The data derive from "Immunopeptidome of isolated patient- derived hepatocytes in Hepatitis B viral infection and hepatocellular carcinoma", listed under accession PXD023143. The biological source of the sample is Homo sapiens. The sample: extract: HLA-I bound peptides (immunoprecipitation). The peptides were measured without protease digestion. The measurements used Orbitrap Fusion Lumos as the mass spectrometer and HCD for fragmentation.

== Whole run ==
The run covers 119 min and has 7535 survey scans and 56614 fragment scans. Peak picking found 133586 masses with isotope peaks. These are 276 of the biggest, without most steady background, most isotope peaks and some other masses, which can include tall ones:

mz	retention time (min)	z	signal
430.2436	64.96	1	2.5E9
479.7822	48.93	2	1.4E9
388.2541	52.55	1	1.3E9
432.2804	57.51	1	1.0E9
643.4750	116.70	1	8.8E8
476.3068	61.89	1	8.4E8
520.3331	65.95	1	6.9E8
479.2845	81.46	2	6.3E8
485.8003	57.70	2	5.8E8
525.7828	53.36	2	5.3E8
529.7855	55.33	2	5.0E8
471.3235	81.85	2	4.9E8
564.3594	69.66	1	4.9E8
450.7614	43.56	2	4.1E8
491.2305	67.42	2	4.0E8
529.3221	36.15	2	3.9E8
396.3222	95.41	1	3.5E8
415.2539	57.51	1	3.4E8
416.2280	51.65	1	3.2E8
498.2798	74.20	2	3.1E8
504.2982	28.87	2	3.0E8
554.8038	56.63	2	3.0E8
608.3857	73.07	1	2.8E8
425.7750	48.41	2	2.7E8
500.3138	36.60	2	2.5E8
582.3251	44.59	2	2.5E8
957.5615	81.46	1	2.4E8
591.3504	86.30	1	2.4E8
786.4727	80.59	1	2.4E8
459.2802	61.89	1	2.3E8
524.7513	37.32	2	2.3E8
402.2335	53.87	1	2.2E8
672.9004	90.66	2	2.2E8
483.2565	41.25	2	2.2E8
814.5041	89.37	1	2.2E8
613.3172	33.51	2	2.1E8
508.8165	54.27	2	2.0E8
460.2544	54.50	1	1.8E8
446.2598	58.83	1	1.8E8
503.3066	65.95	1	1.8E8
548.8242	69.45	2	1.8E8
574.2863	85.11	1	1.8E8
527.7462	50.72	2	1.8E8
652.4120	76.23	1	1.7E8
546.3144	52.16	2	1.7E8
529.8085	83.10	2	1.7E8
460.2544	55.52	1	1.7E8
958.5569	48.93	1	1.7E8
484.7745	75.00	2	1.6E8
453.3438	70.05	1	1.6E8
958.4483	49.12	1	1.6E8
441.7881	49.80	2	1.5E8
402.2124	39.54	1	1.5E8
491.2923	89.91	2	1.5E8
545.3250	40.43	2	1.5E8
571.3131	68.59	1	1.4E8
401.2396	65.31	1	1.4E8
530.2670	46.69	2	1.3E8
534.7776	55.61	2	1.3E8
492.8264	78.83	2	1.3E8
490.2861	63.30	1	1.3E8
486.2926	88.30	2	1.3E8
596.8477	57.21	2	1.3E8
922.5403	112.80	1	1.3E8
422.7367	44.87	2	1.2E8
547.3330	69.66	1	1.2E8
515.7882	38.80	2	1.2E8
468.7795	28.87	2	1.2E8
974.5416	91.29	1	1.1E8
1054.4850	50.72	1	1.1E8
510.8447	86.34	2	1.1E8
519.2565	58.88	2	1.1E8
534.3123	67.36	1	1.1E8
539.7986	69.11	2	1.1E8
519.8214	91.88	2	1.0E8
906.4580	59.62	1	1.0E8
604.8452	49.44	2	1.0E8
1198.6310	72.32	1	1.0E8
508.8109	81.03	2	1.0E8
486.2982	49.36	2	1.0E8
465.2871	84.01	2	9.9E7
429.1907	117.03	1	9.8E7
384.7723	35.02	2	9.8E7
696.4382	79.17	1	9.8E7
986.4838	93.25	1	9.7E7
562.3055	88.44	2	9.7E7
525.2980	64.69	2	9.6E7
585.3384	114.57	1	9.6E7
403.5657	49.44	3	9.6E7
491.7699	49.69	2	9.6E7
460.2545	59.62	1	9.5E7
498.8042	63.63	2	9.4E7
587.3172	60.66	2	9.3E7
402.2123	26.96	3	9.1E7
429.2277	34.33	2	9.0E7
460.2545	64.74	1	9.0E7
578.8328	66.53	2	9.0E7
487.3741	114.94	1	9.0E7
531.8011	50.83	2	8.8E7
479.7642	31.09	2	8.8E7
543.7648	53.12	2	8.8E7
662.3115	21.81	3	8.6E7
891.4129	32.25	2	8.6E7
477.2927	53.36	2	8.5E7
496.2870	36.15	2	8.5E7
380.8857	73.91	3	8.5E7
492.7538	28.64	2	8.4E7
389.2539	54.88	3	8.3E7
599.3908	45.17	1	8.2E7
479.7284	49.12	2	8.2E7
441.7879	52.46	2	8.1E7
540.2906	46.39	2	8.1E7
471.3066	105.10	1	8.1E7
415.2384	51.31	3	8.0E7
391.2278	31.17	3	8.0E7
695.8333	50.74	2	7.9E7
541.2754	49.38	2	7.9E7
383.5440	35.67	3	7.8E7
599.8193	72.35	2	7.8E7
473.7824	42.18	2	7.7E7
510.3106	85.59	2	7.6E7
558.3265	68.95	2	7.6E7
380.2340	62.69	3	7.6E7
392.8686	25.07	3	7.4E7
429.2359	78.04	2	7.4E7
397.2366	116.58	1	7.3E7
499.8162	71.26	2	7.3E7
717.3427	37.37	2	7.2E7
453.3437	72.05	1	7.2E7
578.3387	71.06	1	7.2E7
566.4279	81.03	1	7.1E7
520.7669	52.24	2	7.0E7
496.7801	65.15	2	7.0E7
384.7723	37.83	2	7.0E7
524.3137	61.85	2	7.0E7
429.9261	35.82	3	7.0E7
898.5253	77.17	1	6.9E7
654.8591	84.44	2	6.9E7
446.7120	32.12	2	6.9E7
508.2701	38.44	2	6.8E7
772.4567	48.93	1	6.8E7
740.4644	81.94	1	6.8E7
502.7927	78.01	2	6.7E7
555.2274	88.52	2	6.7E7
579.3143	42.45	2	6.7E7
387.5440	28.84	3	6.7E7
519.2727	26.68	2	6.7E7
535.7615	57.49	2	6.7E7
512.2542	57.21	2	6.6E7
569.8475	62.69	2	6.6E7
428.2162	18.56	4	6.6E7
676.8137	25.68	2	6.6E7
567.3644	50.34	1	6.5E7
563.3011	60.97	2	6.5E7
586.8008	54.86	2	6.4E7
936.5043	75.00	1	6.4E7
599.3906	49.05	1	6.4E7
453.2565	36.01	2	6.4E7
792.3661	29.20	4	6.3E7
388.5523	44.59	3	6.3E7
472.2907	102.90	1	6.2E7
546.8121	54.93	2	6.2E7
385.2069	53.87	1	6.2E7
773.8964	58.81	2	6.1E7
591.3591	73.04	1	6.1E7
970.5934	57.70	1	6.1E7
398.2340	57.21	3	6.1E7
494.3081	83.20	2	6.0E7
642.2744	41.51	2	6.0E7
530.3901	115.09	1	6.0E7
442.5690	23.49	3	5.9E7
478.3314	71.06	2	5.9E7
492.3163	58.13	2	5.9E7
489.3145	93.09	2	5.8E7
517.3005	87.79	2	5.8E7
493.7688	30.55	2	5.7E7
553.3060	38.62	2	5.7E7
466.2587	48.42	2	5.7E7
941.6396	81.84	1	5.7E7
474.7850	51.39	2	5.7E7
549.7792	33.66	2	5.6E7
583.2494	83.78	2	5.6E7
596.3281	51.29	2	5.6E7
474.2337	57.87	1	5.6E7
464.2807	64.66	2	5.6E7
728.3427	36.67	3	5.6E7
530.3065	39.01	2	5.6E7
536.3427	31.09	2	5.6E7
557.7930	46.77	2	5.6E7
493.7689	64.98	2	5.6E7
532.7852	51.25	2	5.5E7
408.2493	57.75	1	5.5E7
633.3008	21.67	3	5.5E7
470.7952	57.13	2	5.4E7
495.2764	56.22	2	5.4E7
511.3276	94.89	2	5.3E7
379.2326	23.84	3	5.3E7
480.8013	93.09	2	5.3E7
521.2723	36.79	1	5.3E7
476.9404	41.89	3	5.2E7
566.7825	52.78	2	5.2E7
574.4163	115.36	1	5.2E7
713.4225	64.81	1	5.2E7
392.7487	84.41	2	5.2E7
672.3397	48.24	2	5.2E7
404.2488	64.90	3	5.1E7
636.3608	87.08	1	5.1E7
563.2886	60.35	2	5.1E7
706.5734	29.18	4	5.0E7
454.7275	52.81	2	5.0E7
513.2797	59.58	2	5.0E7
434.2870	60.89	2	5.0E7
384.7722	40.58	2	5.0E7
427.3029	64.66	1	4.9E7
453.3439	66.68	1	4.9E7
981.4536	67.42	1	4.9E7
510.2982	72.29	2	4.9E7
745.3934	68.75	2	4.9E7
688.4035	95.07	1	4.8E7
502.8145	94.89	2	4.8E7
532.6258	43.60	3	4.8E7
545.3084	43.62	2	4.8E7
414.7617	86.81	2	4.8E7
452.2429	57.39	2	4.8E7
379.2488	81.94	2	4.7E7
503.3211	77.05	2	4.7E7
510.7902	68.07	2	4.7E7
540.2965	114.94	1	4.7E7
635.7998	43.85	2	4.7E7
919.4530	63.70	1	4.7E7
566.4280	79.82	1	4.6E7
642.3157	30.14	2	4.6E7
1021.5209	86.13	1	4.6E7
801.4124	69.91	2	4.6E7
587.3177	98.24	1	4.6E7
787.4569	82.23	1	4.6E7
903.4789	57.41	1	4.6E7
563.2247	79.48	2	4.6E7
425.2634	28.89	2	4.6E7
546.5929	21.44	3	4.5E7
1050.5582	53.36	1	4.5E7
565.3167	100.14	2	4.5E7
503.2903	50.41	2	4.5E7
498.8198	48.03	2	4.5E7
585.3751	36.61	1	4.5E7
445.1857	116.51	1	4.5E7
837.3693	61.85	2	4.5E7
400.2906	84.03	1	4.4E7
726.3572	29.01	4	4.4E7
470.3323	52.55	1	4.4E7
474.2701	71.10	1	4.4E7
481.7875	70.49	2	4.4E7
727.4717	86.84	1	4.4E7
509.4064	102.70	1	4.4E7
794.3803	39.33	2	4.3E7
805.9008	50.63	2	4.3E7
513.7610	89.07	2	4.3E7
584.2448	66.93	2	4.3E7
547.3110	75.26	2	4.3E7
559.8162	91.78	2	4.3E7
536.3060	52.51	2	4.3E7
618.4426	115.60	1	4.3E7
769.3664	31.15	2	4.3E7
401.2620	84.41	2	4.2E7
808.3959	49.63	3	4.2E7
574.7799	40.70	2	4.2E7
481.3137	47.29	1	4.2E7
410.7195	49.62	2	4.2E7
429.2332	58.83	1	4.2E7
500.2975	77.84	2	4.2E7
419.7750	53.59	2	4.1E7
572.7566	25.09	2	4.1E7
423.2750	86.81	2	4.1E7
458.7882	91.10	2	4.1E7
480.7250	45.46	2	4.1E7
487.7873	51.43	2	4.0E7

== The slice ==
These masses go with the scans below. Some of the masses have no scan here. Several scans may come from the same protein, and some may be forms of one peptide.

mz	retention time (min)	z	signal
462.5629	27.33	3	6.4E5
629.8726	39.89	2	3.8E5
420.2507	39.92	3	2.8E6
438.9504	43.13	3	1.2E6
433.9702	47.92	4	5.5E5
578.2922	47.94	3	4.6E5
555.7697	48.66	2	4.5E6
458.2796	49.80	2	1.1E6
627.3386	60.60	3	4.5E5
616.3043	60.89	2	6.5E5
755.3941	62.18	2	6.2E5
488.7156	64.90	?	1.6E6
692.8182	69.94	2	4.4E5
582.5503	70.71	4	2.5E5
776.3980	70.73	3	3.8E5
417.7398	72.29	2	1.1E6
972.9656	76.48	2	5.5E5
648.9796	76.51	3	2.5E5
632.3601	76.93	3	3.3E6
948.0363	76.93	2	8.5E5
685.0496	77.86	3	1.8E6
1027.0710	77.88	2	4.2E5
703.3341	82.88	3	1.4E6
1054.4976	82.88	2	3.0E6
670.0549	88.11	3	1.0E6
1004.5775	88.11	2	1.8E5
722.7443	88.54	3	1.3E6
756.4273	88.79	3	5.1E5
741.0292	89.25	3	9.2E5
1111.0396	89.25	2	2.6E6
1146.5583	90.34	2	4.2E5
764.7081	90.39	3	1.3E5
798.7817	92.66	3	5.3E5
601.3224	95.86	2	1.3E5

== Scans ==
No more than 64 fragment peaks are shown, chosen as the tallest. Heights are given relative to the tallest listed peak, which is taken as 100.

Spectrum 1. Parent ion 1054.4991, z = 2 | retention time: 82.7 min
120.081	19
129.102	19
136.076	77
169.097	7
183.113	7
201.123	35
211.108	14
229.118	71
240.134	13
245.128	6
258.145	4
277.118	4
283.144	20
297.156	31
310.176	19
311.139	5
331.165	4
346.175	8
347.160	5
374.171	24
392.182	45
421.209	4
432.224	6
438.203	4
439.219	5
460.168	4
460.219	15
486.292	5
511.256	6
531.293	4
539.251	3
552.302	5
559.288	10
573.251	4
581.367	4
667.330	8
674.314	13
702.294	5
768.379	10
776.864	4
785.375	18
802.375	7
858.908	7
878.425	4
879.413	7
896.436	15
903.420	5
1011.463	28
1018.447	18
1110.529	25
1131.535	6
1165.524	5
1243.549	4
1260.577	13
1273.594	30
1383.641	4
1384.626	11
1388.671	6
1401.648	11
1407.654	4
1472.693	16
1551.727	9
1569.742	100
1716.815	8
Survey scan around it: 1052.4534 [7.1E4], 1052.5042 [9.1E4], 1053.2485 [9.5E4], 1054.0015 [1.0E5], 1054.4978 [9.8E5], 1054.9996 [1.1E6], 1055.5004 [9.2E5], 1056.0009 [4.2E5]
Assignment: EVYFPAQYVDQTDLEKY
Reliability: 0.99
Protein: Hydroxymethylglutaryl-CoA synthase, mitochondrial (HMGCS2, P54868)
Interpreted peaks: 310.176 y(2); 439.219 y(3); 552.302 y(4); 667.330 y(5); 768.379 y(6); 896.436 y(7); 1011.463 y(8); 1110.529 y(9); 1273.594 y(10); 1401.648 y(11); 1472.693 y(12); 1569.742 y(13); 785.375 y(13)++; 1716.815 y(14); 858.908 y(14)++; 229.118 b(2); 392.182 b(3); 539.251 b(4); 421.209 y(3)-H2O; 878.425 y(7)-H2O; 879.413 y(7)-NH3; 1383.641 y(11)-H2O; 1384.626 y(11)-NH3; 1551.727 y(13)-H2O; 776.864 y(13)-NH3++; 211.108 b(2)-H2O; 374.171 b(3)-H2O; 201.123 a(2); 511.256 a(4); 169.097 internal PA; 240.134 internal EK-H2O; 245.128 internal FP; 258.145 internal EK; 283.144 internal YF-CO; 297.156 internal PAQ; 311.139 internal YF; 460.168 internal DQTD; 460.219 internal PAQY; 559.288 internal PAQYV; 674.314 internal PAQYVD; 120.081 F immonium; 136.076 Y immonium

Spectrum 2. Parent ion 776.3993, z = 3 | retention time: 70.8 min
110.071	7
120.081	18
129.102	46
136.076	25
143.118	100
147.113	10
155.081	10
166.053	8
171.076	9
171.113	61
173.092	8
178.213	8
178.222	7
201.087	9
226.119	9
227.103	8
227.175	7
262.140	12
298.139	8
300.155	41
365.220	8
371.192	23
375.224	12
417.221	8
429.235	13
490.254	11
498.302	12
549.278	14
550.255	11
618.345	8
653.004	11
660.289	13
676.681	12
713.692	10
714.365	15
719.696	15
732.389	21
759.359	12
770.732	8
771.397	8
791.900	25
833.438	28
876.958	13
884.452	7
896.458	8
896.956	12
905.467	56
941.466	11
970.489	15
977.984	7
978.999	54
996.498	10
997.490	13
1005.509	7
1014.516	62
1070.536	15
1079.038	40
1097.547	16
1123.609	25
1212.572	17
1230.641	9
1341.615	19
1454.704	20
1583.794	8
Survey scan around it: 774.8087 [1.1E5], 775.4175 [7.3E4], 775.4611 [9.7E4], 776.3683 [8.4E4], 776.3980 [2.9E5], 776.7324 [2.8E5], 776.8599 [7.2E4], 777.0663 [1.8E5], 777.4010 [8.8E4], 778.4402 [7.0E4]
Assignment: GLEAFGGLKLEDTYTNKDLDK
Reliability: 0.99
Protein: Hydroxymethylglutaryl-CoA synthase, mitochondrial (HMGCS2, P54868)
Interpreted peaks: 147.113 y(1); 262.140 y(2); 375.224 y(3); 490.254 y(4); 618.345 y(5); 732.389 y(6); 833.438 y(7); 417.221 y(7)++; 996.498 y(8); 1097.547 y(9); 549.278 y(9)++; 1212.572 y(10); 1341.615 y(11); 1454.704 y(12); 791.900 y(13)++; 876.958 y(15)++; 905.467 y(16)++; 978.999 y(17)++; 1014.516 y(18)++; 676.681 y(18)+++; 1079.038 y(19)++; 719.696 y(19)+++; 171.113 b(2); 300.155 b(3); 371.192 b(4); 1230.641 b(12); 129.102 y(1)-H2O; 896.458 y(16)-H2O++; 896.956 y(16)-NH3++; 970.489 y(17)-NH3++; 1005.509 y(18)-H2O++; 1070.536 y(19)-NH3++; 143.118 a(2); 173.092 internal EA-CO; 201.087 internal EA; 120.081 F immonium; 136.076 Y immonium

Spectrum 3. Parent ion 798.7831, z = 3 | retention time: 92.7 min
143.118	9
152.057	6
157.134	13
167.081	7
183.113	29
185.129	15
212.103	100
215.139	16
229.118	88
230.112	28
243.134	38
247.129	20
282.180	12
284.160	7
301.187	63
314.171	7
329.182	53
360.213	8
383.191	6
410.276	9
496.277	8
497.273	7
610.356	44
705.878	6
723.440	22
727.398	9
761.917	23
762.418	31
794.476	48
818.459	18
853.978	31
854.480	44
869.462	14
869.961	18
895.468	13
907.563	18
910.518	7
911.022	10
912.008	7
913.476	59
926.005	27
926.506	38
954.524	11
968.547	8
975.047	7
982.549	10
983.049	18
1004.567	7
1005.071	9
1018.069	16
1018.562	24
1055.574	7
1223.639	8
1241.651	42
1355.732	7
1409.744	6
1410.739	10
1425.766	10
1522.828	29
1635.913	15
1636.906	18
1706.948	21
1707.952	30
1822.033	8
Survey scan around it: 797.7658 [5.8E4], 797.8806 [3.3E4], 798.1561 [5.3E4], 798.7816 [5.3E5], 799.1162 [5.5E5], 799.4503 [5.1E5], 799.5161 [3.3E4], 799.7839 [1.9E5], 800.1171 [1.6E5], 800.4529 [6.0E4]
Assignment: ASAVPLAKTDTWPKDVGILALEV
Reliability: 0.99
Protein: Hydroxymethylglutaryl-CoA synthase, mitochondrial (HMGCS2, P54868)
Interpreted peaks: 247.129 y(2); 360.213 y(3); 230.112 b(3); 329.182 b(4); 610.356 b(7); 954.524 b(10); 1055.574 b(11); 1241.651 b(12); 869.462 b(17)++; 926.005 b(18)++; 982.549 b(19)++; 1018.069 b(20)++; 229.118 y(2)-H2O; 910.518 y(9)-H2O; 212.103 b(3)-H2O; 1223.639 b(12)-H2O; 301.187 a(4); 282.180 internal PLA; 314.171 internal ALE; 410.276 internal PLAK; 497.273 internal PKDVG; 869.961 b(17)++ M+1; 926.506 b(18)++ M+1; 983.049 b(19)++ M+1; 1018.562 b(20)++ M+1

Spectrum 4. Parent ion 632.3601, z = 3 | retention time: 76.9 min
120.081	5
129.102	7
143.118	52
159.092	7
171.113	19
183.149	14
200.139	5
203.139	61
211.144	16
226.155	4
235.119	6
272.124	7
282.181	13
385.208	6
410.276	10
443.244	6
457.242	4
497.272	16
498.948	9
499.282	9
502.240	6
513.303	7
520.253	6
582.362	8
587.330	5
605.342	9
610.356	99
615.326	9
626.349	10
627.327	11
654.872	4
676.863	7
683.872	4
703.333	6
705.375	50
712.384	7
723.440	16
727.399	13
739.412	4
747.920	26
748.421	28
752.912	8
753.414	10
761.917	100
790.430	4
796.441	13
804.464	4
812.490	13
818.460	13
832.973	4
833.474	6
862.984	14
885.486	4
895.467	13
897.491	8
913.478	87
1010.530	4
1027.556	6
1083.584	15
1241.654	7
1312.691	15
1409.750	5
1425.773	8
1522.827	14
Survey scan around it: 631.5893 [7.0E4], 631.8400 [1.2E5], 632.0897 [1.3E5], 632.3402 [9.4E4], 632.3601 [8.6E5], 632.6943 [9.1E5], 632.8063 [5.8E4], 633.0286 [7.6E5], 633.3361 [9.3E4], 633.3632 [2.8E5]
Assignment: AVPLAKTDTWPKDVGILA
Reliability: 0.99
Protein: Hydroxymethylglutaryl-CoA synthase, mitochondrial (HMGCS2, P54868)
Interpreted peaks: 203.139 y(2); 812.490 y(8); 862.984 y(16)++; 171.113 b(2); 1083.584 b(10); 654.872 b(12)++; 712.384 b(13)++; 1522.827 b(14); 761.917 b(14)++; 790.430 b(15)++; 1425.773 y(13)-H2O; 282.181 b(6)-NH3++; 752.912 b(14)-H2O++; 143.118 a(2); 272.124 internal DVG; 385.208 internal DVGI; 410.276 internal PLAK; 497.272 internal PKDVG; 610.356 internal PKDVGI; 626.349 internal PLAKTD; 159.092 W immonium; 753.414 b(14)-H2O++ M+1

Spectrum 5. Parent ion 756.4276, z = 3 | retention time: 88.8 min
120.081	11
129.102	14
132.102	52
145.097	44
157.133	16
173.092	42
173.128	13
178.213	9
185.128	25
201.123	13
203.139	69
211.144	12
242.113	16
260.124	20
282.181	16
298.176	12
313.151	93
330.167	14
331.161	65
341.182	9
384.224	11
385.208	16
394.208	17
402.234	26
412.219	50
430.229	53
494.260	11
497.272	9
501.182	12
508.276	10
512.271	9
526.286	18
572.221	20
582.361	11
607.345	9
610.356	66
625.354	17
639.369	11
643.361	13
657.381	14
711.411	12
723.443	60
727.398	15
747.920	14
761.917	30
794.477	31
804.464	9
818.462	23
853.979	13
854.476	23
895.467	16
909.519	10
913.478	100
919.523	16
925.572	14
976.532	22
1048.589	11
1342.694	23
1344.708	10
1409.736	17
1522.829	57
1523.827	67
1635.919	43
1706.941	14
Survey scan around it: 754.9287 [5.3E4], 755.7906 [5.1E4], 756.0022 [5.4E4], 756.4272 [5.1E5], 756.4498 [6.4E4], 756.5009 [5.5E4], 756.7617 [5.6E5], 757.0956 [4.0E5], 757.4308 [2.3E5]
Assignment: TASAVPLAKTDTWPKDVGILAL
Reliability: 0.90
Protein: Hydroxymethylglutaryl-CoA synthase, mitochondrial (HMGCS2, P54868)
Interpreted peaks: 132.102 y(1); 203.139 y(2); 925.572 y(9); 919.523 y(17)++; 173.092 b(2); 260.124 b(3); 331.161 b(4); 430.229 b(5); 1342.694 b(13); 976.532 b(19)++; 185.128 y(2)-H2O; 242.113 b(3)-H2O; 313.151 b(4)-H2O; 412.219 b(5)-H2O; 145.097 a(2); 402.234 a(5); 282.181 internal PLA; 341.182 internal PKD; 385.208 internal DVGI; 497.272 internal PKDVG; 610.356 internal PKDVGI

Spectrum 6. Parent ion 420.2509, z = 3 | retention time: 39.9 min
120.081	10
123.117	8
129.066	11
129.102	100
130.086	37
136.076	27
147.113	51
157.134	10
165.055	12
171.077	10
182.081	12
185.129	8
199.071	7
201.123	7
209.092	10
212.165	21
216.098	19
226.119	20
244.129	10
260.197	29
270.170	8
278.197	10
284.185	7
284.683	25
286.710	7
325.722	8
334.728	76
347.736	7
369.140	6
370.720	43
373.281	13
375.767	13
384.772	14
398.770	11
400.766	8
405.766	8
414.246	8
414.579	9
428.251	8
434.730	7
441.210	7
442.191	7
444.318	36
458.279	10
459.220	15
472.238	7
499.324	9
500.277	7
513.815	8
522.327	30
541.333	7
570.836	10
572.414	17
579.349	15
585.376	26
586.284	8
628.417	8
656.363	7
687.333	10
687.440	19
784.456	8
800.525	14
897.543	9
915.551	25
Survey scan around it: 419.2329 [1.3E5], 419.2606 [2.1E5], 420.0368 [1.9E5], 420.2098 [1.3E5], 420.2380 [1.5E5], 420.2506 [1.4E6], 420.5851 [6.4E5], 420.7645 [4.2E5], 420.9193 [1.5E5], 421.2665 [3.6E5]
Assignment: TNKDLDKALLK
Reliability: 0.99
Protein: Hydroxymethylglutaryl-CoA synthase, mitochondrial (HMGCS2, P54868)
Interpreted peaks: 147.113 y(1); 260.197 y(2); 373.281 y(3); 444.318 y(4); 572.414 y(5); 286.710 y(5)++; 687.440 y(6); 800.525 y(7); 400.766 y(7)++; 915.551 y(8); 458.279 y(8)++; 522.327 y(9)++; 579.349 y(10)++; 216.098 b(2); 459.220 b(4); 687.333 b(6); 500.277 b(9)++; 129.102 y(1)-H2O; 130.086 y(1)-NH3; 278.197 y(5)-NH3++; 897.543 y(8)-H2O; 513.815 y(9)-NH3++; 570.836 y(10)-NH3++; 199.071 b(2)-NH3; 441.210 b(4)-H2O; 442.191 b(4)-NH3; 434.730 b(8)-H2O++; 414.246 precursor-H2O+++; 414.579 precursor-NH3+++; 157.134 internal AL-CO; 185.129 internal AL; 244.129 internal KD; 428.251 internal LDKA; 472.238 internal KDLD

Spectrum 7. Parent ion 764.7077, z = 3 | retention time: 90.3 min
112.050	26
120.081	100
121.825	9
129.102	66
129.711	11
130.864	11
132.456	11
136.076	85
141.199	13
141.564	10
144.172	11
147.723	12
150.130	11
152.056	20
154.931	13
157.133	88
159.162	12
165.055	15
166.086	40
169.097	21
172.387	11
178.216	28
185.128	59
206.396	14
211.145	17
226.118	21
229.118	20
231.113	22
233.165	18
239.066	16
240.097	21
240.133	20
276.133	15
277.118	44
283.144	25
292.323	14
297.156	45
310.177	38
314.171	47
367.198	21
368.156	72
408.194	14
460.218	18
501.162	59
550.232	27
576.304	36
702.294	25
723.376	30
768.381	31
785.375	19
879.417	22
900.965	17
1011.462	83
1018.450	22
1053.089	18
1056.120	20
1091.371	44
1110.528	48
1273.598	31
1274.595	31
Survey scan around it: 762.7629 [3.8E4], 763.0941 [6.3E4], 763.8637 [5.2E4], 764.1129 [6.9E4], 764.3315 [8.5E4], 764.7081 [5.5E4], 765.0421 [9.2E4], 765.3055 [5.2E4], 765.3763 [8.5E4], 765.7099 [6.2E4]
Against scan 1, this peptide measures about 184.12 Da heavier. Recurring here: scan 1's y(2), y(6), y(8), y(9), y(10) and y(13)++. Shifted by that mass: that scan's b(3) to 576.304 (b(5) here), b(4) to 723.376 (b(6) here).
Assignment: ALEVYFPAQYVDQTDLEKY
Reliability: 0.99
Protein: Hydroxymethylglutaryl-CoA synthase, mitochondrial (HMGCS2, P54868)
Interpreted peaks: 310.177 y(2); 768.381 y(6); 1011.462 y(8); 1110.528 y(9); 1273.598 y(10); 785.375 y(13)++; 185.128 b(2); 314.171 b(3); 576.304 b(5); 723.376 b(6); 879.417 y(7)-NH3; 157.133 a(2); 169.097 internal PA; 229.118 internal EV; 297.156 internal PAQ; 408.194 internal YFP; 460.218 internal PAQY; 120.081 F immonium; 136.076 Y immonium; 1274.595 y(10) M+1

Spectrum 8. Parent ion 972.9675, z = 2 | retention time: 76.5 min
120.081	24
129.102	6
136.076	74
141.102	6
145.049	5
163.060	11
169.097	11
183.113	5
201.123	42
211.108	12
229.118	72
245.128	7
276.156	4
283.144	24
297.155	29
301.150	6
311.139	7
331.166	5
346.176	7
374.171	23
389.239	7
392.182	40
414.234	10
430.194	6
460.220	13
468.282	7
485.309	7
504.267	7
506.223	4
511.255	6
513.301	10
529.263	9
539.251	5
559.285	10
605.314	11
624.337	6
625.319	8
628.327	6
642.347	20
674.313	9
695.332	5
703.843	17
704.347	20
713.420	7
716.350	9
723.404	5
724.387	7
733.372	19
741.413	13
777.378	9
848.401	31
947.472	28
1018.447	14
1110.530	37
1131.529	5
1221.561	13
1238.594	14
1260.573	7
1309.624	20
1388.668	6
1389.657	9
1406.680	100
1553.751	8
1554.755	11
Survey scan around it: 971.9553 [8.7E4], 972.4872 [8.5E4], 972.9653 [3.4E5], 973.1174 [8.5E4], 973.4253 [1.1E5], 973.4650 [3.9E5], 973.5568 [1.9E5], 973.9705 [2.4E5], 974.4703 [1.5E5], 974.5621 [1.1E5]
Compared with scan 1, this peptide measures about 163.06 Da lighter. The peaks in common include that scan's b(2), b(3) and b(4). Moved by the same mass: scan 1's y(3) to 276.156 (y(2) here), y(4) to 389.239 (y(3) here), y(5) to 504.267 (y(4) here), y(6) to 605.314 (y(5) here), y(7) to 733.372 (y(6) here).
Assignment: EVYFPAQYVDQTDLEK
Reliability: 0.99
Protein: Hydroxymethylglutaryl-CoA synthase, mitochondrial (HMGCS2, P54868)
Interpreted peaks: 276.156 y(2); 389.239 y(3); 504.267 y(4); 605.314 y(5); 733.372 y(6); 848.401 y(7); 947.472 y(8); 1110.530 y(9); 1238.594 y(10); 1309.624 y(11); 1406.680 y(12); 703.843 y(12)++; 1553.751 y(13); 777.378 y(13)++; 229.118 b(2); 392.182 b(3); 539.251 b(4); 129.102 y(1)-H2O; 716.350 y(6)-NH3; 1221.561 y(10)-NH3; 1388.668 y(12)-H2O; 1389.657 y(12)-NH3; 695.332 y(12)-NH3++; 211.108 b(2)-H2O; 374.171 b(3)-H2O; 201.123 a(2); 511.255 a(4); 141.102 internal PA-CO; 169.097 internal PA; 245.128 internal FP; 283.144 internal YF-CO; 297.155 internal PAQ; 311.139 internal YF; 460.220 internal PAQY; 506.223 internal QYVD; 559.285 internal PAQYV; 674.313 internal PAQYVD; 120.081 F immonium; 136.076 Y immonium; 704.347 y(12)++ M+1; 1554.755 y(13) M+1

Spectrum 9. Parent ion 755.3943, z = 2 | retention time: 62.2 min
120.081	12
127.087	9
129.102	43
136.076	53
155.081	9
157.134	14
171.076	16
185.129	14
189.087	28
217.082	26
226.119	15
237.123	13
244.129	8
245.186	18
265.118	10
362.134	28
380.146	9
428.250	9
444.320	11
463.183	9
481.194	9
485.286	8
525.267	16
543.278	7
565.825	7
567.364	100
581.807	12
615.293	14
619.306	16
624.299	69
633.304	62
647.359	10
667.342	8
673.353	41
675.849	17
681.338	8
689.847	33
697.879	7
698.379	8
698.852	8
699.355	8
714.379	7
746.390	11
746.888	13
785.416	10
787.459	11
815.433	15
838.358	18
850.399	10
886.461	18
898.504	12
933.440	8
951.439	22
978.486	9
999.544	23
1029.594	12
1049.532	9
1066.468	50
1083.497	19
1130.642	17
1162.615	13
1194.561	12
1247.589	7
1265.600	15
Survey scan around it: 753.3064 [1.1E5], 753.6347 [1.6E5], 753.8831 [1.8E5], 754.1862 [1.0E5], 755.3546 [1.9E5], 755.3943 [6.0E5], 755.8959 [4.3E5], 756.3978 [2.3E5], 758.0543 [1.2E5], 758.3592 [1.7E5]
Assignment: DTYTNKDLDKALL
Reliability: 0.99
Protein: Hydroxymethylglutaryl-CoA synthase, mitochondrial (HMGCS2, P54868)
Interpreted peaks: 245.186 y(2); 444.320 y(4); 787.459 y(7); 1029.594 y(9); 1130.642 y(10); 565.825 y(10)++; 647.359 y(11)++; 697.879 y(12)++; 217.082 b(2); 380.146 b(3); 481.194 b(4); 838.358 b(7); 951.439 b(8); 1066.468 b(9); 1194.561 b(10); 1265.600 b(11); 633.304 b(11)++; 689.847 b(12)++; 362.134 b(3)-H2O; 463.183 b(4)-H2O; 933.440 b(8)-H2O; 1247.589 b(11)-H2O; 624.299 b(11)-H2O++; 681.338 b(12)-NH3++; 189.087 a(2); 746.390 precursor-H2O++; 157.134 internal AL-CO; 185.129 internal AL; 237.123 internal TY-CO; 244.129 internal KD; 265.118 internal TY; 428.250 internal LDKA; 136.076 Y immonium; 698.379 y(12)++ M+1; 746.888 precursor-H2O++ M+1

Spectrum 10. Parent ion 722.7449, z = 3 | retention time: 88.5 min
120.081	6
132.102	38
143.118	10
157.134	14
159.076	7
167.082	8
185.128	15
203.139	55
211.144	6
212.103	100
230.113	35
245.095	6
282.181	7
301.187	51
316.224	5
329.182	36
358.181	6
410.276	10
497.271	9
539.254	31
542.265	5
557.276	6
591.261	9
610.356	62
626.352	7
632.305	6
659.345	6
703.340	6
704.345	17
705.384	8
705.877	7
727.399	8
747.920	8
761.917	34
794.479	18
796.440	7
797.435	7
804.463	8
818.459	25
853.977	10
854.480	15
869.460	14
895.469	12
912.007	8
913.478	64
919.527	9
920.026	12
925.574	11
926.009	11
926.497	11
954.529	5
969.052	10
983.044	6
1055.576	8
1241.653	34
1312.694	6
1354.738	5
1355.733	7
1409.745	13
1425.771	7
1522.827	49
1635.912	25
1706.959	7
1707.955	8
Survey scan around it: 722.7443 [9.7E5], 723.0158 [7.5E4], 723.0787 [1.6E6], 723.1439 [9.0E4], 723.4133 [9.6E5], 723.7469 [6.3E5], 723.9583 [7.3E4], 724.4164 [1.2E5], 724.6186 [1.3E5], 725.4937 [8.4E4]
Against scan 5, this peptide measures about 101.05 Da lighter. The peaks in common include scan 5's y(1), y(2), y(9) and y(17)++. Moved by the same mass, divided by the ion's charge: that scan's b(3) to 159.076 (b(2) here), b(4) to 230.113 (b(3) here), b(5) to 329.182 (b(4) here), b(13) to 1241.653 (b(12) here), b(19)++ to 926.009 (b(18)++ here).
Assignment: ASAVPLAKTDTWPKDVGILAL
Reliability: 0.99
Protein: Hydroxymethylglutaryl-CoA synthase, mitochondrial (HMGCS2, P54868)
Interpreted peaks: 132.102 y(1); 203.139 y(2); 316.224 y(3); 925.574 y(9); 919.527 y(17)++; 969.052 y(18)++; 159.076 b(2); 230.113 b(3); 329.182 b(4); 610.356 b(7); 954.529 b(10); 1055.576 b(11); 1241.653 b(12); 869.460 b(17)++; 926.009 b(18)++; 185.128 y(2)-H2O; 212.103 b(3)-H2O; 301.187 a(4); 211.144 internal PL; 282.181 internal PLA; 410.276 internal PLAK; 497.271 internal PKDVG; 626.352 internal PLAKTD; 920.026 y(17)++ M+1

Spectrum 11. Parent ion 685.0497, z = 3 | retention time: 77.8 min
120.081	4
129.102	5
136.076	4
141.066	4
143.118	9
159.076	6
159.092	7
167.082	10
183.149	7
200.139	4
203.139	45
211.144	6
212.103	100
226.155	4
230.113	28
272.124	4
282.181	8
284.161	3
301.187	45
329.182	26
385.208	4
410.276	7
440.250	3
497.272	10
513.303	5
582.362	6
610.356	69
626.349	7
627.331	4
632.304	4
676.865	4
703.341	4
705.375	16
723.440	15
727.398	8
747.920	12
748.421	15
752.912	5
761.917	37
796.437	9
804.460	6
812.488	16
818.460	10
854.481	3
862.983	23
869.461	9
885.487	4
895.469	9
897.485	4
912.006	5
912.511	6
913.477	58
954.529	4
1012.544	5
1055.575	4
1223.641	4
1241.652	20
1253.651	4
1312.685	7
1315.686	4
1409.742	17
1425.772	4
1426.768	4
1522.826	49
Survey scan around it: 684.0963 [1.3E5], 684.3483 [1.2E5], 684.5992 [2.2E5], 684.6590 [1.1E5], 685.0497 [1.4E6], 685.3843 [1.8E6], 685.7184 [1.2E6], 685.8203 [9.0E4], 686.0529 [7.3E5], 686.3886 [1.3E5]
Against scan 10, the neutral mass is about 113.09 Da lighter. Recurring here: scan 10's b(2), b(3), b(4), b(7), b(10), b(11), b(12) and b(17)++. Moved by the same mass, divided by the ion's charge: that scan's y(3) to 203.139 (y(2) here), y(9) to 812.488 (y(8) here), y(17)++ to 862.983 (y(16)++ here), y(18)++ to 912.511 (y(17)++ here).
Assignment: ASAVPLAKTDTWPKDVGILA
Reliability: 0.98
Protein: Hydroxymethylglutaryl-CoA synthase, mitochondrial (HMGCS2, P54868)
Interpreted peaks: 203.139 y(2); 812.488 y(8); 1315.686 y(12); 862.983 y(16)++; 912.511 y(17)++; 159.076 b(2); 230.113 b(3); 329.182 b(4); 610.356 b(7); 954.529 b(10); 1055.575 b(11); 1241.652 b(12); 869.461 b(17)++; 1425.772 y(13)-H2O; 1426.768 y(13)-NH3; 141.066 b(2)-H2O; 212.103 b(3)-H2O; 1223.641 b(12)-H2O; 301.187 a(4); 582.362 a(7); 183.149 internal PL-CO; 200.139 internal AK; 211.144 internal PL; 226.155 internal PK; 272.124 internal DVG; 282.181 internal PLA; 385.208 internal DVGI; 410.276 internal PLAK; 440.250 internal PKDV; 497.272 internal PKDVG; 626.349 internal PLAKTD; 159.092 W immonium

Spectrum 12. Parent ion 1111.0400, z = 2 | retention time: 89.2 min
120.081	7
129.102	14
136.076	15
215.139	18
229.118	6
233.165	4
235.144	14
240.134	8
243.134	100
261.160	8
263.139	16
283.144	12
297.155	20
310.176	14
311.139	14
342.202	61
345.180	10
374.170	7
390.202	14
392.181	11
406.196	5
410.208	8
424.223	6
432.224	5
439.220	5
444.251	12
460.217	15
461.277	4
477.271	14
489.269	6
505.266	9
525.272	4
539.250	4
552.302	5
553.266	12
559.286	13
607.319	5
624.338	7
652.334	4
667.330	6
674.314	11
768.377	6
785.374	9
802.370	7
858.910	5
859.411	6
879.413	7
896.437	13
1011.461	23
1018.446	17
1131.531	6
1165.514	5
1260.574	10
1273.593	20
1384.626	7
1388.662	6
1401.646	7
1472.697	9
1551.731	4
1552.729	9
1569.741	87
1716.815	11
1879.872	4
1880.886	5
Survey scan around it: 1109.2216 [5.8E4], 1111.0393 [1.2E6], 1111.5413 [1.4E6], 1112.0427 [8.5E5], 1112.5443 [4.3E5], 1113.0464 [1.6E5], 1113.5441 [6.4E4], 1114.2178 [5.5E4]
Relative to scan 7, the neutral mass is about 71.04 Da lighter. Shared peaks include scan 7's y(2), y(6), y(8), y(10) and y(13)++. Moved by the same mass: that scan's b(3) to 243.134 (b(2) here), b(5) to 505.266 (b(4) here), b(6) to 652.334 (b(5) here).
Assignment: LEVYFPAQYVDQTDLEKY
Reliability: 0.99
Protein: Hydroxymethylglutaryl-CoA synthase, mitochondrial (HMGCS2, P54868)
Interpreted peaks: 310.176 y(2); 439.220 y(3); 552.302 y(4); 667.330 y(5); 768.377 y(6); 896.437 y(7); 1011.461 y(8); 1273.593 y(10); 1401.646 y(11); 1472.697 y(12); 1569.741 y(13); 785.374 y(13)++; 1716.815 y(14); 858.910 y(14)++; 1879.872 y(15); 243.134 b(2); 342.202 b(3); 505.266 b(4); 652.334 b(5); 879.413 y(7)-NH3; 1384.626 y(11)-NH3; 1551.731 y(13)-H2O; 1552.729 y(13)-NH3; 215.139 a(2); 477.271 a(4); 624.338 a(5); 229.118 internal EV; 235.144 internal VY-CO; 263.139 internal VY; 283.144 internal YF-CO; 297.155 internal PAQ; 311.139 internal YF; 374.170 internal EVY-H2O; 392.181 internal EVY; 410.208 internal VYF; 460.217 internal PAQY; 539.250 internal EVYF; 559.286 internal PAQYV; 674.314 internal PAQYVD; 120.081 F immonium; 136.076 Y immonium; 859.411 y(14)++ M+1; 1880.886 y(15) M+1

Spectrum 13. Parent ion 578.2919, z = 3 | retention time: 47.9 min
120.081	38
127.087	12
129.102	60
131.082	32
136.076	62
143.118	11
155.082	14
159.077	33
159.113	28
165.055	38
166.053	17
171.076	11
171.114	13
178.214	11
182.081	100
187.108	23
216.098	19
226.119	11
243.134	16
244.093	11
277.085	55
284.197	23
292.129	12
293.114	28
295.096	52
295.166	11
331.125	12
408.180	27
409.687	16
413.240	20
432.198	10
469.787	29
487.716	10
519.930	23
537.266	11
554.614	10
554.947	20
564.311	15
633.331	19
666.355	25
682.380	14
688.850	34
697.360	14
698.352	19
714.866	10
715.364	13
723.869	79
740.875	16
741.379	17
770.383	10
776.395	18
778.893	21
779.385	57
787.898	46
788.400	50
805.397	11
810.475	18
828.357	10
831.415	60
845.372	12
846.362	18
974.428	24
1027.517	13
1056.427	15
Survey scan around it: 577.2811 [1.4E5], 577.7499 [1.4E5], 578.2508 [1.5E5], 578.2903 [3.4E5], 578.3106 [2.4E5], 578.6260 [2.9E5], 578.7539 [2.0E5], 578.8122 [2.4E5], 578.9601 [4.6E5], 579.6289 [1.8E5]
Assignment: ASQDMFDKKTKASLY
Reliability: 0.99
Protein: Hydroxymethylglutaryl-CoA synthase, mitochondrial (HMGCS2, P54868)
Interpreted peaks: 182.081 y(1); 295.166 y(2); 682.380 y(6); 810.475 y(7); 469.787 y(8)++; 666.355 y(11)++; 723.869 y(12)++; 787.898 y(13)++; 831.415 y(14)++; 554.614 y(14)+++; 159.077 b(2); 776.395 b(14)++; 714.866 y(12)-H2O++; 778.893 y(13)-H2O++; 779.385 y(13)-NH3++; 131.082 a(2); 216.098 internal SQ; 244.093 internal QD; 331.125 internal SQD; 120.081 F immonium; 136.076 Y immonium; 715.364 y(12)-H2O++ M+1; 788.400 y(13)++ M+1

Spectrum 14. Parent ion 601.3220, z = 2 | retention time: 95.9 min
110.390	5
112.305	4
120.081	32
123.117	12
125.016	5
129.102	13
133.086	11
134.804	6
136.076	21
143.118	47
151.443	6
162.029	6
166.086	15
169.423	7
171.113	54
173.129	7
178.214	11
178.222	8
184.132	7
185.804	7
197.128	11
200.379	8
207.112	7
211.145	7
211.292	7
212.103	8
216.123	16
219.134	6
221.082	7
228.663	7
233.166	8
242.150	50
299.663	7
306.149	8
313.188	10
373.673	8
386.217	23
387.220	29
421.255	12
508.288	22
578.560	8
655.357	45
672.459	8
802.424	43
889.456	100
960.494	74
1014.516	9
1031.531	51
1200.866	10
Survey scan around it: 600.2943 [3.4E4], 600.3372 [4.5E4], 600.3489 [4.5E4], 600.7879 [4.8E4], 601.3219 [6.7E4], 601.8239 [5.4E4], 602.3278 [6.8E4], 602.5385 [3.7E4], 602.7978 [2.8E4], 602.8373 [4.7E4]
Assignment: GLAASFFSFRV
Reliability: 0.99
Protein: Hydroxymethylglutaryl-CoA synthase, mitochondrial (HMGCS2, P54868)
Interpreted peaks: 421.255 y(3); 508.288 y(4); 655.357 y(5); 802.424 y(6); 889.456 y(7); 960.494 y(8); 1031.531 y(9); 171.113 b(2); 242.150 b(3); 313.188 b(4); 143.118 a(2); 120.081 F immonium

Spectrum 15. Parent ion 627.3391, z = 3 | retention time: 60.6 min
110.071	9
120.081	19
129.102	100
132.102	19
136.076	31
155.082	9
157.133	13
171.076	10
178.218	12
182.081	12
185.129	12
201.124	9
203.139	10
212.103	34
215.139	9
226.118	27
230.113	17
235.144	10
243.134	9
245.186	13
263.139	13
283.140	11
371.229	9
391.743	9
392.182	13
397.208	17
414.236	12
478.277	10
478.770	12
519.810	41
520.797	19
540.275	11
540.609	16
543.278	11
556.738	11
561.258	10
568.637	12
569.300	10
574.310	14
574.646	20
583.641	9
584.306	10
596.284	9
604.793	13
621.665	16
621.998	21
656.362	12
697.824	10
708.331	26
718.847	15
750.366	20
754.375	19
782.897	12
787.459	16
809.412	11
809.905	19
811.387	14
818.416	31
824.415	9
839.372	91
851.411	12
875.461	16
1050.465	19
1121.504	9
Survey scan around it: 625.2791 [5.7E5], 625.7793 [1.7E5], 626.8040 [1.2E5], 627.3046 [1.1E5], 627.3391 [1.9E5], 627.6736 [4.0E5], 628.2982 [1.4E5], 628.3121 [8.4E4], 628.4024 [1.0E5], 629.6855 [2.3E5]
Relative to scan 9, the neutral mass is about 370.22 Da heavier. The peaks in common include that scan's y(2) and y(7). Shifted by that mass, divided by the ion's charge: scan 9's b(3) to 750.366 (b(6) here), b(4) to 851.411 (b(7) here), b(11)++ to 818.416 (b(14)++ here).
Assignment: KLEDTYTNKDLDKALL
Reliability: 0.99
Protein: Hydroxymethylglutaryl-CoA synthase, mitochondrial (HMGCS2, P54868)
Interpreted peaks: 132.102 y(1); 245.186 y(2); 787.459 y(7); 371.229 b(3); 750.366 b(6); 851.411 b(7); 604.793 b(10)++; 718.847 b(12)++; 782.897 b(13)++; 818.416 b(14)++; 596.284 b(10)-NH3++; 809.412 b(14)-H2O++; 809.905 b(14)-NH3++; 621.665 precursor-NH3+++; 136.076 Y immonium; 621.998 precursor-NH3+++ M+1

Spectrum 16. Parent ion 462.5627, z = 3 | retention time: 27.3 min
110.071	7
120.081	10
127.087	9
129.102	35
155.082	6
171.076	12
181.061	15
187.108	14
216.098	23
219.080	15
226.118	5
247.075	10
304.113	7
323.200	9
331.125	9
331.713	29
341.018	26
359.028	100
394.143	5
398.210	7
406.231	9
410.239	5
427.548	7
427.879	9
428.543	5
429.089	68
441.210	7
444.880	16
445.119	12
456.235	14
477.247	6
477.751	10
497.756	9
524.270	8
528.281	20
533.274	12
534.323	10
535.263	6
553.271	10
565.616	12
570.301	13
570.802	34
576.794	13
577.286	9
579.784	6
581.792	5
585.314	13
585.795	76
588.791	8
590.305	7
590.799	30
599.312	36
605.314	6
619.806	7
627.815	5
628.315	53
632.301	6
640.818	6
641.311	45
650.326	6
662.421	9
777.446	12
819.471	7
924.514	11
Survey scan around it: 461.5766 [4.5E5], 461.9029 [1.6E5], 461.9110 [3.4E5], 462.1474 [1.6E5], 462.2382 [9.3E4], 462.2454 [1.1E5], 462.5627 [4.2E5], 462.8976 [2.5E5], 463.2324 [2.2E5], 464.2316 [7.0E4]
Assignment: SQDMFDKKTKAS
Reliability: 0.99
Protein: Hydroxymethylglutaryl-CoA synthase, mitochondrial (HMGCS2, P54868)
Interpreted peaks: 406.231 y(4); 534.323 y(5); 662.421 y(6); 331.713 y(6)++; 777.446 y(7); 924.514 y(8); 528.281 y(9)++; 585.795 y(10)++; 216.098 b(2); 331.125 b(3); 640.818 b(11)++; 323.200 y(6)-NH3++; 576.794 y(10)-H2O++; 577.286 y(10)-NH3++; 641.311 y(11)-NH3++; 632.301 b(11)-NH3++; 394.143 internal DMF; 120.081 F immonium

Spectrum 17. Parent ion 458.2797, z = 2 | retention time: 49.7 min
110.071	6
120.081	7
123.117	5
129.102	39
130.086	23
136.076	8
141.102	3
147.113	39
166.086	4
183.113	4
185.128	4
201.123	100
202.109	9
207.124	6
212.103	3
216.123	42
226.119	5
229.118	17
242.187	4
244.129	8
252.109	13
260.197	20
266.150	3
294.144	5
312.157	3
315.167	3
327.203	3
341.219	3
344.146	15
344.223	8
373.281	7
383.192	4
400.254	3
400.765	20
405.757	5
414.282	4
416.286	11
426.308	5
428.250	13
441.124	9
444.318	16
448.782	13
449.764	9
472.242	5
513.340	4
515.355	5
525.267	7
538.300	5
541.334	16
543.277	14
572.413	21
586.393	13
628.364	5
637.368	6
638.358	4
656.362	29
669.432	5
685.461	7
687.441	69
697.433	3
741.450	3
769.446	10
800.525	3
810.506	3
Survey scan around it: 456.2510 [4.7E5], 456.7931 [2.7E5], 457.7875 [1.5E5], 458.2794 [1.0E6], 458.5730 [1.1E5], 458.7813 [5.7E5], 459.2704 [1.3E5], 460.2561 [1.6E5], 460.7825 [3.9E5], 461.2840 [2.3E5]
Compared with scan 6, the neutral mass is about 343.19 Da lighter. The peaks in common include scan 6's y(1), y(2), y(3), y(4), y(5), y(6), y(7) and y(7)++. Shifted by that mass: that scan's b(6) to 344.146 (b(3) here).
Assignment: DLDKALLK
Reliability: 0.99
Protein: Hydroxymethylglutaryl-CoA synthase, mitochondrial (HMGCS2, P54868)
Interpreted peaks: 147.113 y(1); 260.197 y(2); 373.281 y(3); 444.318 y(4); 572.413 y(5); 687.441 y(6); 344.223 y(6)++; 800.525 y(7); 400.765 y(7)++; 229.118 b(2); 344.146 b(3); 472.242 b(4); 543.277 b(5); 656.362 b(6); 769.446 b(7); 129.102 y(1)-H2O; 130.086 y(1)-NH3; 242.187 y(2)-H2O; 426.308 y(4)-H2O; 669.432 y(6)-H2O; 525.267 b(5)-H2O; 201.123 a(2); 628.364 a(6); 741.450 a(7); 449.764 precursor-NH3++; 185.128 internal AL; 244.129 internal DK; 315.167 internal DKA; 428.250 internal LDKA

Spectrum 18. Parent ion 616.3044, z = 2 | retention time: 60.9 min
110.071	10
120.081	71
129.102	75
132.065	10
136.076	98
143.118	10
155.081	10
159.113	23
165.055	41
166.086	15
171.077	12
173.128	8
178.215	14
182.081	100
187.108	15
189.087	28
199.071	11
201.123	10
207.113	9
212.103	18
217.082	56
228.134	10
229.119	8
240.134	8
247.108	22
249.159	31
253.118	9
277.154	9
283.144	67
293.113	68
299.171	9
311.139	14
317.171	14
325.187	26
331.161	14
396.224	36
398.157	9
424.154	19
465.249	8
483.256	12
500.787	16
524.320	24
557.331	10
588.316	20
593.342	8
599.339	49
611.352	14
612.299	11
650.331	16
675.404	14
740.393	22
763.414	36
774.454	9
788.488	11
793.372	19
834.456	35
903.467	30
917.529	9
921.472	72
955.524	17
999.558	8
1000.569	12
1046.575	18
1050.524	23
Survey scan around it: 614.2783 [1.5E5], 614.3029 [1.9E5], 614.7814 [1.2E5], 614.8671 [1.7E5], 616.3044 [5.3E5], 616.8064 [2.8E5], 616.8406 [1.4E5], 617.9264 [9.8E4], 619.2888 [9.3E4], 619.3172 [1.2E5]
Assignment: FYKPNLASEY
Reliability: 0.99
Protein: Hydroxymethylglutaryl-CoA synthase, mitochondrial (HMGCS2, P54868)
Interpreted peaks: 182.081 y(1); 398.157 y(3); 793.372 y(7); 311.139 b(2); 650.331 b(5); 763.414 b(6); 834.456 b(7); 1050.524 b(9); 293.113 y(2)-H2O; 903.467 b(8)-H2O; 283.144 a(2); 189.087 internal SE-CO; 199.071 internal SE-H2O; 212.103 internal PN; 217.082 internal SE; 228.134 internal NL; 299.171 internal NLA; 325.187 internal PNL; 396.224 internal PNLA; 483.256 internal PNLAS; 612.299 internal PNLASE; 120.081 F immonium; 136.076 Y immonium
Likely co-fragmented peptide: SVEEISTLVQK/2 at m/z 616.84, with 187.108 b(2); 675.404 y(6); 788.488 y(7); 917.529 y(8); 1046.575 y(9)

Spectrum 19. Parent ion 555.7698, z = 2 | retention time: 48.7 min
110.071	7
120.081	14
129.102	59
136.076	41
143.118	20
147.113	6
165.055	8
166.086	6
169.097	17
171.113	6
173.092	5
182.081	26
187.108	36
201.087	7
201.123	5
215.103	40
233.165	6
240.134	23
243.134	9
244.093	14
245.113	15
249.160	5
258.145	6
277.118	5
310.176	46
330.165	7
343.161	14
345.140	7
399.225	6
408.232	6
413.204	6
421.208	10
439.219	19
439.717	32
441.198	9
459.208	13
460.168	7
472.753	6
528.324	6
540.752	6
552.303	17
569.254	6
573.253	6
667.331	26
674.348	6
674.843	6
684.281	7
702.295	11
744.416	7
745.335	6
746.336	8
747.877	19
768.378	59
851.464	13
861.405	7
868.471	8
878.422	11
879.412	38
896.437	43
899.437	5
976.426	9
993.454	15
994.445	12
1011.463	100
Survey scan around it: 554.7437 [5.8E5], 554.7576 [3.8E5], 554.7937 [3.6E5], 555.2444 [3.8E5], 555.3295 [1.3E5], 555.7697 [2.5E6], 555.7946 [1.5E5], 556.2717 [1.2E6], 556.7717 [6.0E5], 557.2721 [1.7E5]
Against scan 1, the neutral mass is about 997.46 Da lighter. Recurring here: scan 1's y(2), y(3), y(4), y(5), y(6), y(7) and y(8).
Assignment: VDQTDLEKY
Reliability: 0.99
Protein: Hydroxymethylglutaryl-CoA synthase, mitochondrial (HMGCS2, P54868)
Interpreted peaks: 182.081 y(1); 310.176 y(2); 439.219 y(3); 552.303 y(4); 667.331 y(5); 768.378 y(6); 896.437 y(7); 1011.463 y(8); 215.103 b(2); 343.161 b(3); 421.208 y(3)-H2O; 878.422 y(7)-H2O; 879.412 y(7)-NH3; 439.717 y(7)-H2O++; 993.454 y(8)-H2O; 994.445 y(8)-NH3; 187.108 a(2); 240.134 internal EK-H2O; 243.134 internal LE; 244.093 internal DQ; 258.145 internal EK; 330.165 internal TDL; 345.140 internal DQT; 459.208 internal TDLE; 460.168 internal DQTD; 136.076 Y immonium

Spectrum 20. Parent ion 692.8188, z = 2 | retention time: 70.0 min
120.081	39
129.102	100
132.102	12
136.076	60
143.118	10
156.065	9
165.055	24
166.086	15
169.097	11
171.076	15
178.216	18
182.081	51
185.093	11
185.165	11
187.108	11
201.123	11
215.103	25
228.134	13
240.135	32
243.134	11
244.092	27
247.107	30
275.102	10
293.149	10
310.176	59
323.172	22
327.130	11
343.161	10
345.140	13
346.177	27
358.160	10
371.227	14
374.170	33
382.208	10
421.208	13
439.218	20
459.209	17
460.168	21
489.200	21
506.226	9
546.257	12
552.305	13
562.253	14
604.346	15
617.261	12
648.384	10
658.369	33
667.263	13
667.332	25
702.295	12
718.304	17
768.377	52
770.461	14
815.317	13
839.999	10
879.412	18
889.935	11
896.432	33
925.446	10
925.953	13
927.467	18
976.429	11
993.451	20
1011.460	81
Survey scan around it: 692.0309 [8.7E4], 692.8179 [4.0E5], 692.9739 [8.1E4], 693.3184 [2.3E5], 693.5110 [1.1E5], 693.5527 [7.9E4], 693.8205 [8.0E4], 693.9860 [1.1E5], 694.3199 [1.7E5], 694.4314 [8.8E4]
Against scan 19, the neutral mass is about 274.10 Da heavier. Recurring here: that scan's y(1), y(2), y(3), y(4), y(5), y(6), y(7) and y(8). Shifted by that mass: that scan's b(2) to 489.200 (b(4) here), b(3) to 617.261 (b(5) here).
Assignment: [Gln->pyro-Glu]-QYVDQTDLEKY
Reliability: 0.99
Protein: Hydroxymethylglutaryl-CoA synthase, mitochondrial (HMGCS2, P54868)
Interpreted peaks: 182.081 y(1); 310.176 y(2); 439.218 y(3); 552.305 y(4); 667.332 y(5); 768.377 y(6); 896.432 y(7); 1011.460 y(8); 275.102 b(2); 374.170 b(3); 489.200 b(4); 617.261 b(5); 718.304 b(6); 293.149 y(2)-NH3; 421.208 y(3)-H2O; 879.412 y(7)-NH3; 993.451 y(8)-H2O; 815.317 b(7)-H2O; 247.107 a(2); 346.177 a(3); 187.108 internal VD-CO; 215.103 internal VD; 243.134 internal LE; 244.092 internal DQ; 327.130 internal DQT-H2O; 343.161 internal VDQ; 345.140 internal DQT; 358.160 internal DLE; 371.227 internal LEK; 459.209 internal TDLE; 460.168 internal DQTD; 506.226 internal YVDQ; 136.076 Y immonium

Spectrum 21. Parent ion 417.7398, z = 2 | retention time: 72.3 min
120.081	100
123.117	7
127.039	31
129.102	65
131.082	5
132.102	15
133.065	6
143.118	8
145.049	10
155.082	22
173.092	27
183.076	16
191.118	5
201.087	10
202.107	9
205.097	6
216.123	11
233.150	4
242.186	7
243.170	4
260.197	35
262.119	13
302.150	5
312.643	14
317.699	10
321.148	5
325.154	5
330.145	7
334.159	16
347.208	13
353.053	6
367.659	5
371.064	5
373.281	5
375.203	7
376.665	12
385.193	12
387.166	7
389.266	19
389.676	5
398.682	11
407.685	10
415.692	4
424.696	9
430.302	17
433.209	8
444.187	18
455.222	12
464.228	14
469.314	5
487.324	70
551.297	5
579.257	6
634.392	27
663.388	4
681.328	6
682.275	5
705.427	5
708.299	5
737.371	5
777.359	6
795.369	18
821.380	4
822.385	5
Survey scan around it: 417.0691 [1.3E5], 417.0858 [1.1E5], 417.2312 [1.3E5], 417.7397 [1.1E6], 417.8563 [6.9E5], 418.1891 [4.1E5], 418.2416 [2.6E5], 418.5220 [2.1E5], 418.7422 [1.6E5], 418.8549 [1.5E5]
Assignment: EAFGGLKL
Reliability: 0.99
Protein: Hydroxymethylglutaryl-CoA synthase, mitochondrial (HMGCS2, P54868)
Interpreted peaks: 132.102 y(1); 260.197 y(2); 373.281 y(3); 430.302 y(4); 487.324 y(5); 634.392 y(6); 317.699 y(6)++; 705.427 y(7); 201.087 b(2); 242.186 y(2)-H2O; 243.170 y(2)-NH3; 183.076 b(2)-H2O; 330.145 b(3)-H2O; 387.166 b(4)-H2O; 444.187 b(5)-H2O; 173.092 a(2); 205.097 internal FG; 262.119 internal FGG; 375.203 internal FGGL; 120.081 F immonium

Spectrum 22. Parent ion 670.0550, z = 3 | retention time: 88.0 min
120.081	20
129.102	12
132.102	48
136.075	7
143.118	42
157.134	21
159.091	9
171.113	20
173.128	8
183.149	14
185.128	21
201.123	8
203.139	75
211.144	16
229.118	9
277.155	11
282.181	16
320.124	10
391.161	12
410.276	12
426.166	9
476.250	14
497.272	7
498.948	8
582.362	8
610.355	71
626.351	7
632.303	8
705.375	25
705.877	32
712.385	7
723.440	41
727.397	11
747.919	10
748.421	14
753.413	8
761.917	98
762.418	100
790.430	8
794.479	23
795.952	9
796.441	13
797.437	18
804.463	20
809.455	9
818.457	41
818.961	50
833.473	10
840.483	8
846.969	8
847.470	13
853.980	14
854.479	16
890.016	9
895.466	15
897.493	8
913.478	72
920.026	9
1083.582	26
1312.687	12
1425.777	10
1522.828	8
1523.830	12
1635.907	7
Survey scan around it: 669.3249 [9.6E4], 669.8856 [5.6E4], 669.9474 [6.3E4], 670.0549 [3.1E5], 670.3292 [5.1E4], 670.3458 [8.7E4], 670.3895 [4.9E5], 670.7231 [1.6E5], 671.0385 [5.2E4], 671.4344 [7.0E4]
Relative to scan 4, this peptide measures about 113.08 Da heavier. Shared peaks include scan 4's b(2), b(10), b(13)++, b(14), b(14)++ and b(15)++.
Assignment: AVPLAKTDTWPKDVGILAL
Reliability: 0.99
Protein: Hydroxymethylglutaryl-CoA synthase, mitochondrial (HMGCS2, P54868)
Interpreted peaks: 132.102 y(1); 203.139 y(2); 171.113 b(2); 1083.582 b(10); 712.385 b(13)++; 1522.828 b(14); 761.917 b(14)++; 790.430 b(15)++; 846.969 b(16)++; 185.128 y(2)-H2O; 282.181 b(6)-NH3++; 143.118 a(2); 410.276 internal PLAK; 497.272 internal PKDVG; 610.355 internal PKDVGI; 626.351 internal PLAKTD; 159.091 W immonium; 762.418 b(14)++ M+1; 847.470 b(16)++ M+1; 1523.830 b(14) M+1

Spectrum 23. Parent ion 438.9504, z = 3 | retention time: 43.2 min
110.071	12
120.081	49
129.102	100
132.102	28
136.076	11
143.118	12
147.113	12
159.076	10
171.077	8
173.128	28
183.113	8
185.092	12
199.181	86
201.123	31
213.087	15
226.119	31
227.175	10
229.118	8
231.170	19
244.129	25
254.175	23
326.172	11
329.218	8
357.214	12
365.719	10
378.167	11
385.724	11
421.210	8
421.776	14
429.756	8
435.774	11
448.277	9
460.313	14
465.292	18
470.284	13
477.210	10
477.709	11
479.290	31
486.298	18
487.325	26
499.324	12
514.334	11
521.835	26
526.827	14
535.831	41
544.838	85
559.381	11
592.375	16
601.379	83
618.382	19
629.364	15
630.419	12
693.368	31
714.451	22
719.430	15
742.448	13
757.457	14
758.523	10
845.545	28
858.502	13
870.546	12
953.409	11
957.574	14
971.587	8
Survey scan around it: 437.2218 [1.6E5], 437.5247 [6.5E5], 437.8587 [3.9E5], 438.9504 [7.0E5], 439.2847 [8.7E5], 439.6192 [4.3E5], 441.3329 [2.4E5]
Assignment: IIDKSKAVKTVL
Reliability: 0.99
Protein: Hydroxymethylglutaryl-CoA synthase, mitochondrial (HMGCS2, P54868)
Interpreted peaks: 132.102 y(1); 231.170 y(2); 460.313 y(4); 559.381 y(5); 630.419 y(6); 845.545 y(8); 487.325 y(9)++; 544.838 y(10)++; 601.379 y(11)++; 227.175 b(2); 592.375 b(11)++; 535.831 y(10)-H2O++; 199.181 a(2); 329.218 internal VKT; 357.214 internal IDK

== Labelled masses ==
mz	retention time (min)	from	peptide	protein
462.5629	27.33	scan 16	SQDMFDKKTKAS	HMGCS2
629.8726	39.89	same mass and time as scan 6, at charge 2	TNKDLDKALLK	HMGCS2
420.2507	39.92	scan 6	TNKDLDKALLK	HMGCS2
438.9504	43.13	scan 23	IIDKSKAVKTVL	HMGCS2
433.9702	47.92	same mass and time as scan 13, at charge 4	ASQDMFDKKTKASLY	HMGCS2
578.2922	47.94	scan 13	ASQDMFDKKTKASLY	HMGCS2
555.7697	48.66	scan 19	VDQTDLEKY	HMGCS2
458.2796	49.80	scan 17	DLDKALLK	HMGCS2
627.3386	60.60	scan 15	KLEDTYTNKDLDKALL	HMGCS2
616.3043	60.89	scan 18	FYKPNLASEY	HMGCS2
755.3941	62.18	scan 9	DTYTNKDLDKALL	HMGCS2
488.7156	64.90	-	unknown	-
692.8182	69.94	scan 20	[Gln->pyro-Glu]-QYVDQTDLEKY	HMGCS2
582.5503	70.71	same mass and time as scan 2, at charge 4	GLEAFGGLKLEDTYTNKDLDK	HMGCS2
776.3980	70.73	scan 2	GLEAFGGLKLEDTYTNKDLDK	HMGCS2
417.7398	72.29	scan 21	EAFGGLKL	HMGCS2
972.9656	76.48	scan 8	EVYFPAQYVDQTDLEK	HMGCS2
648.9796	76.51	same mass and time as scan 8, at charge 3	EVYFPAQYVDQTDLEK	HMGCS2
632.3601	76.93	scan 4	AVPLAKTDTWPKDVGILA	HMGCS2
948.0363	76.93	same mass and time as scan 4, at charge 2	AVPLAKTDTWPKDVGILA	HMGCS2
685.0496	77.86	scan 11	ASAVPLAKTDTWPKDVGILA	HMGCS2
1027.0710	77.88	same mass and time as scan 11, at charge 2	ASAVPLAKTDTWPKDVGILA	HMGCS2
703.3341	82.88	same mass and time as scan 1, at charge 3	EVYFPAQYVDQTDLEKY	HMGCS2
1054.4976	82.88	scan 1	EVYFPAQYVDQTDLEKY	HMGCS2
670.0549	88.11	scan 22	AVPLAKTDTWPKDVGILAL	HMGCS2
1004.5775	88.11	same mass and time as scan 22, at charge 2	AVPLAKTDTWPKDVGILAL	HMGCS2
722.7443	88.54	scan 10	ASAVPLAKTDTWPKDVGILAL	HMGCS2
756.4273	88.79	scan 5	TASAVPLAKTDTWPKDVGILAL	HMGCS2
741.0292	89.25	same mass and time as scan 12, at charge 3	LEVYFPAQYVDQTDLEKY	HMGCS2
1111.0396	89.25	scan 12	LEVYFPAQYVDQTDLEKY	HMGCS2
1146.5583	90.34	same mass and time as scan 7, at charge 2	ALEVYFPAQYVDQTDLEKY	HMGCS2
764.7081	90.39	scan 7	ALEVYFPAQYVDQTDLEKY	HMGCS2
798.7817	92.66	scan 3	ASAVPLAKTDTWPKDVGILALEV	HMGCS2
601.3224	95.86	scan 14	GLAASFFSFRV	HMGCS2

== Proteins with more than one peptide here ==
- Scans 1, 2, 3, 4, 5, 6, 7, 8, 9, 10, 11, 12, 13, 14, 15, 16, 17, 18, 19, 20, 21, 22 and 23: 23 peptides of Hydroxymethylglutaryl-CoA synthase, mitochondrial (HMGCS2, P54868). These scans cover residues 38-76, 134-145, 241-250, 334-373 and 415-425 of its 508 residues.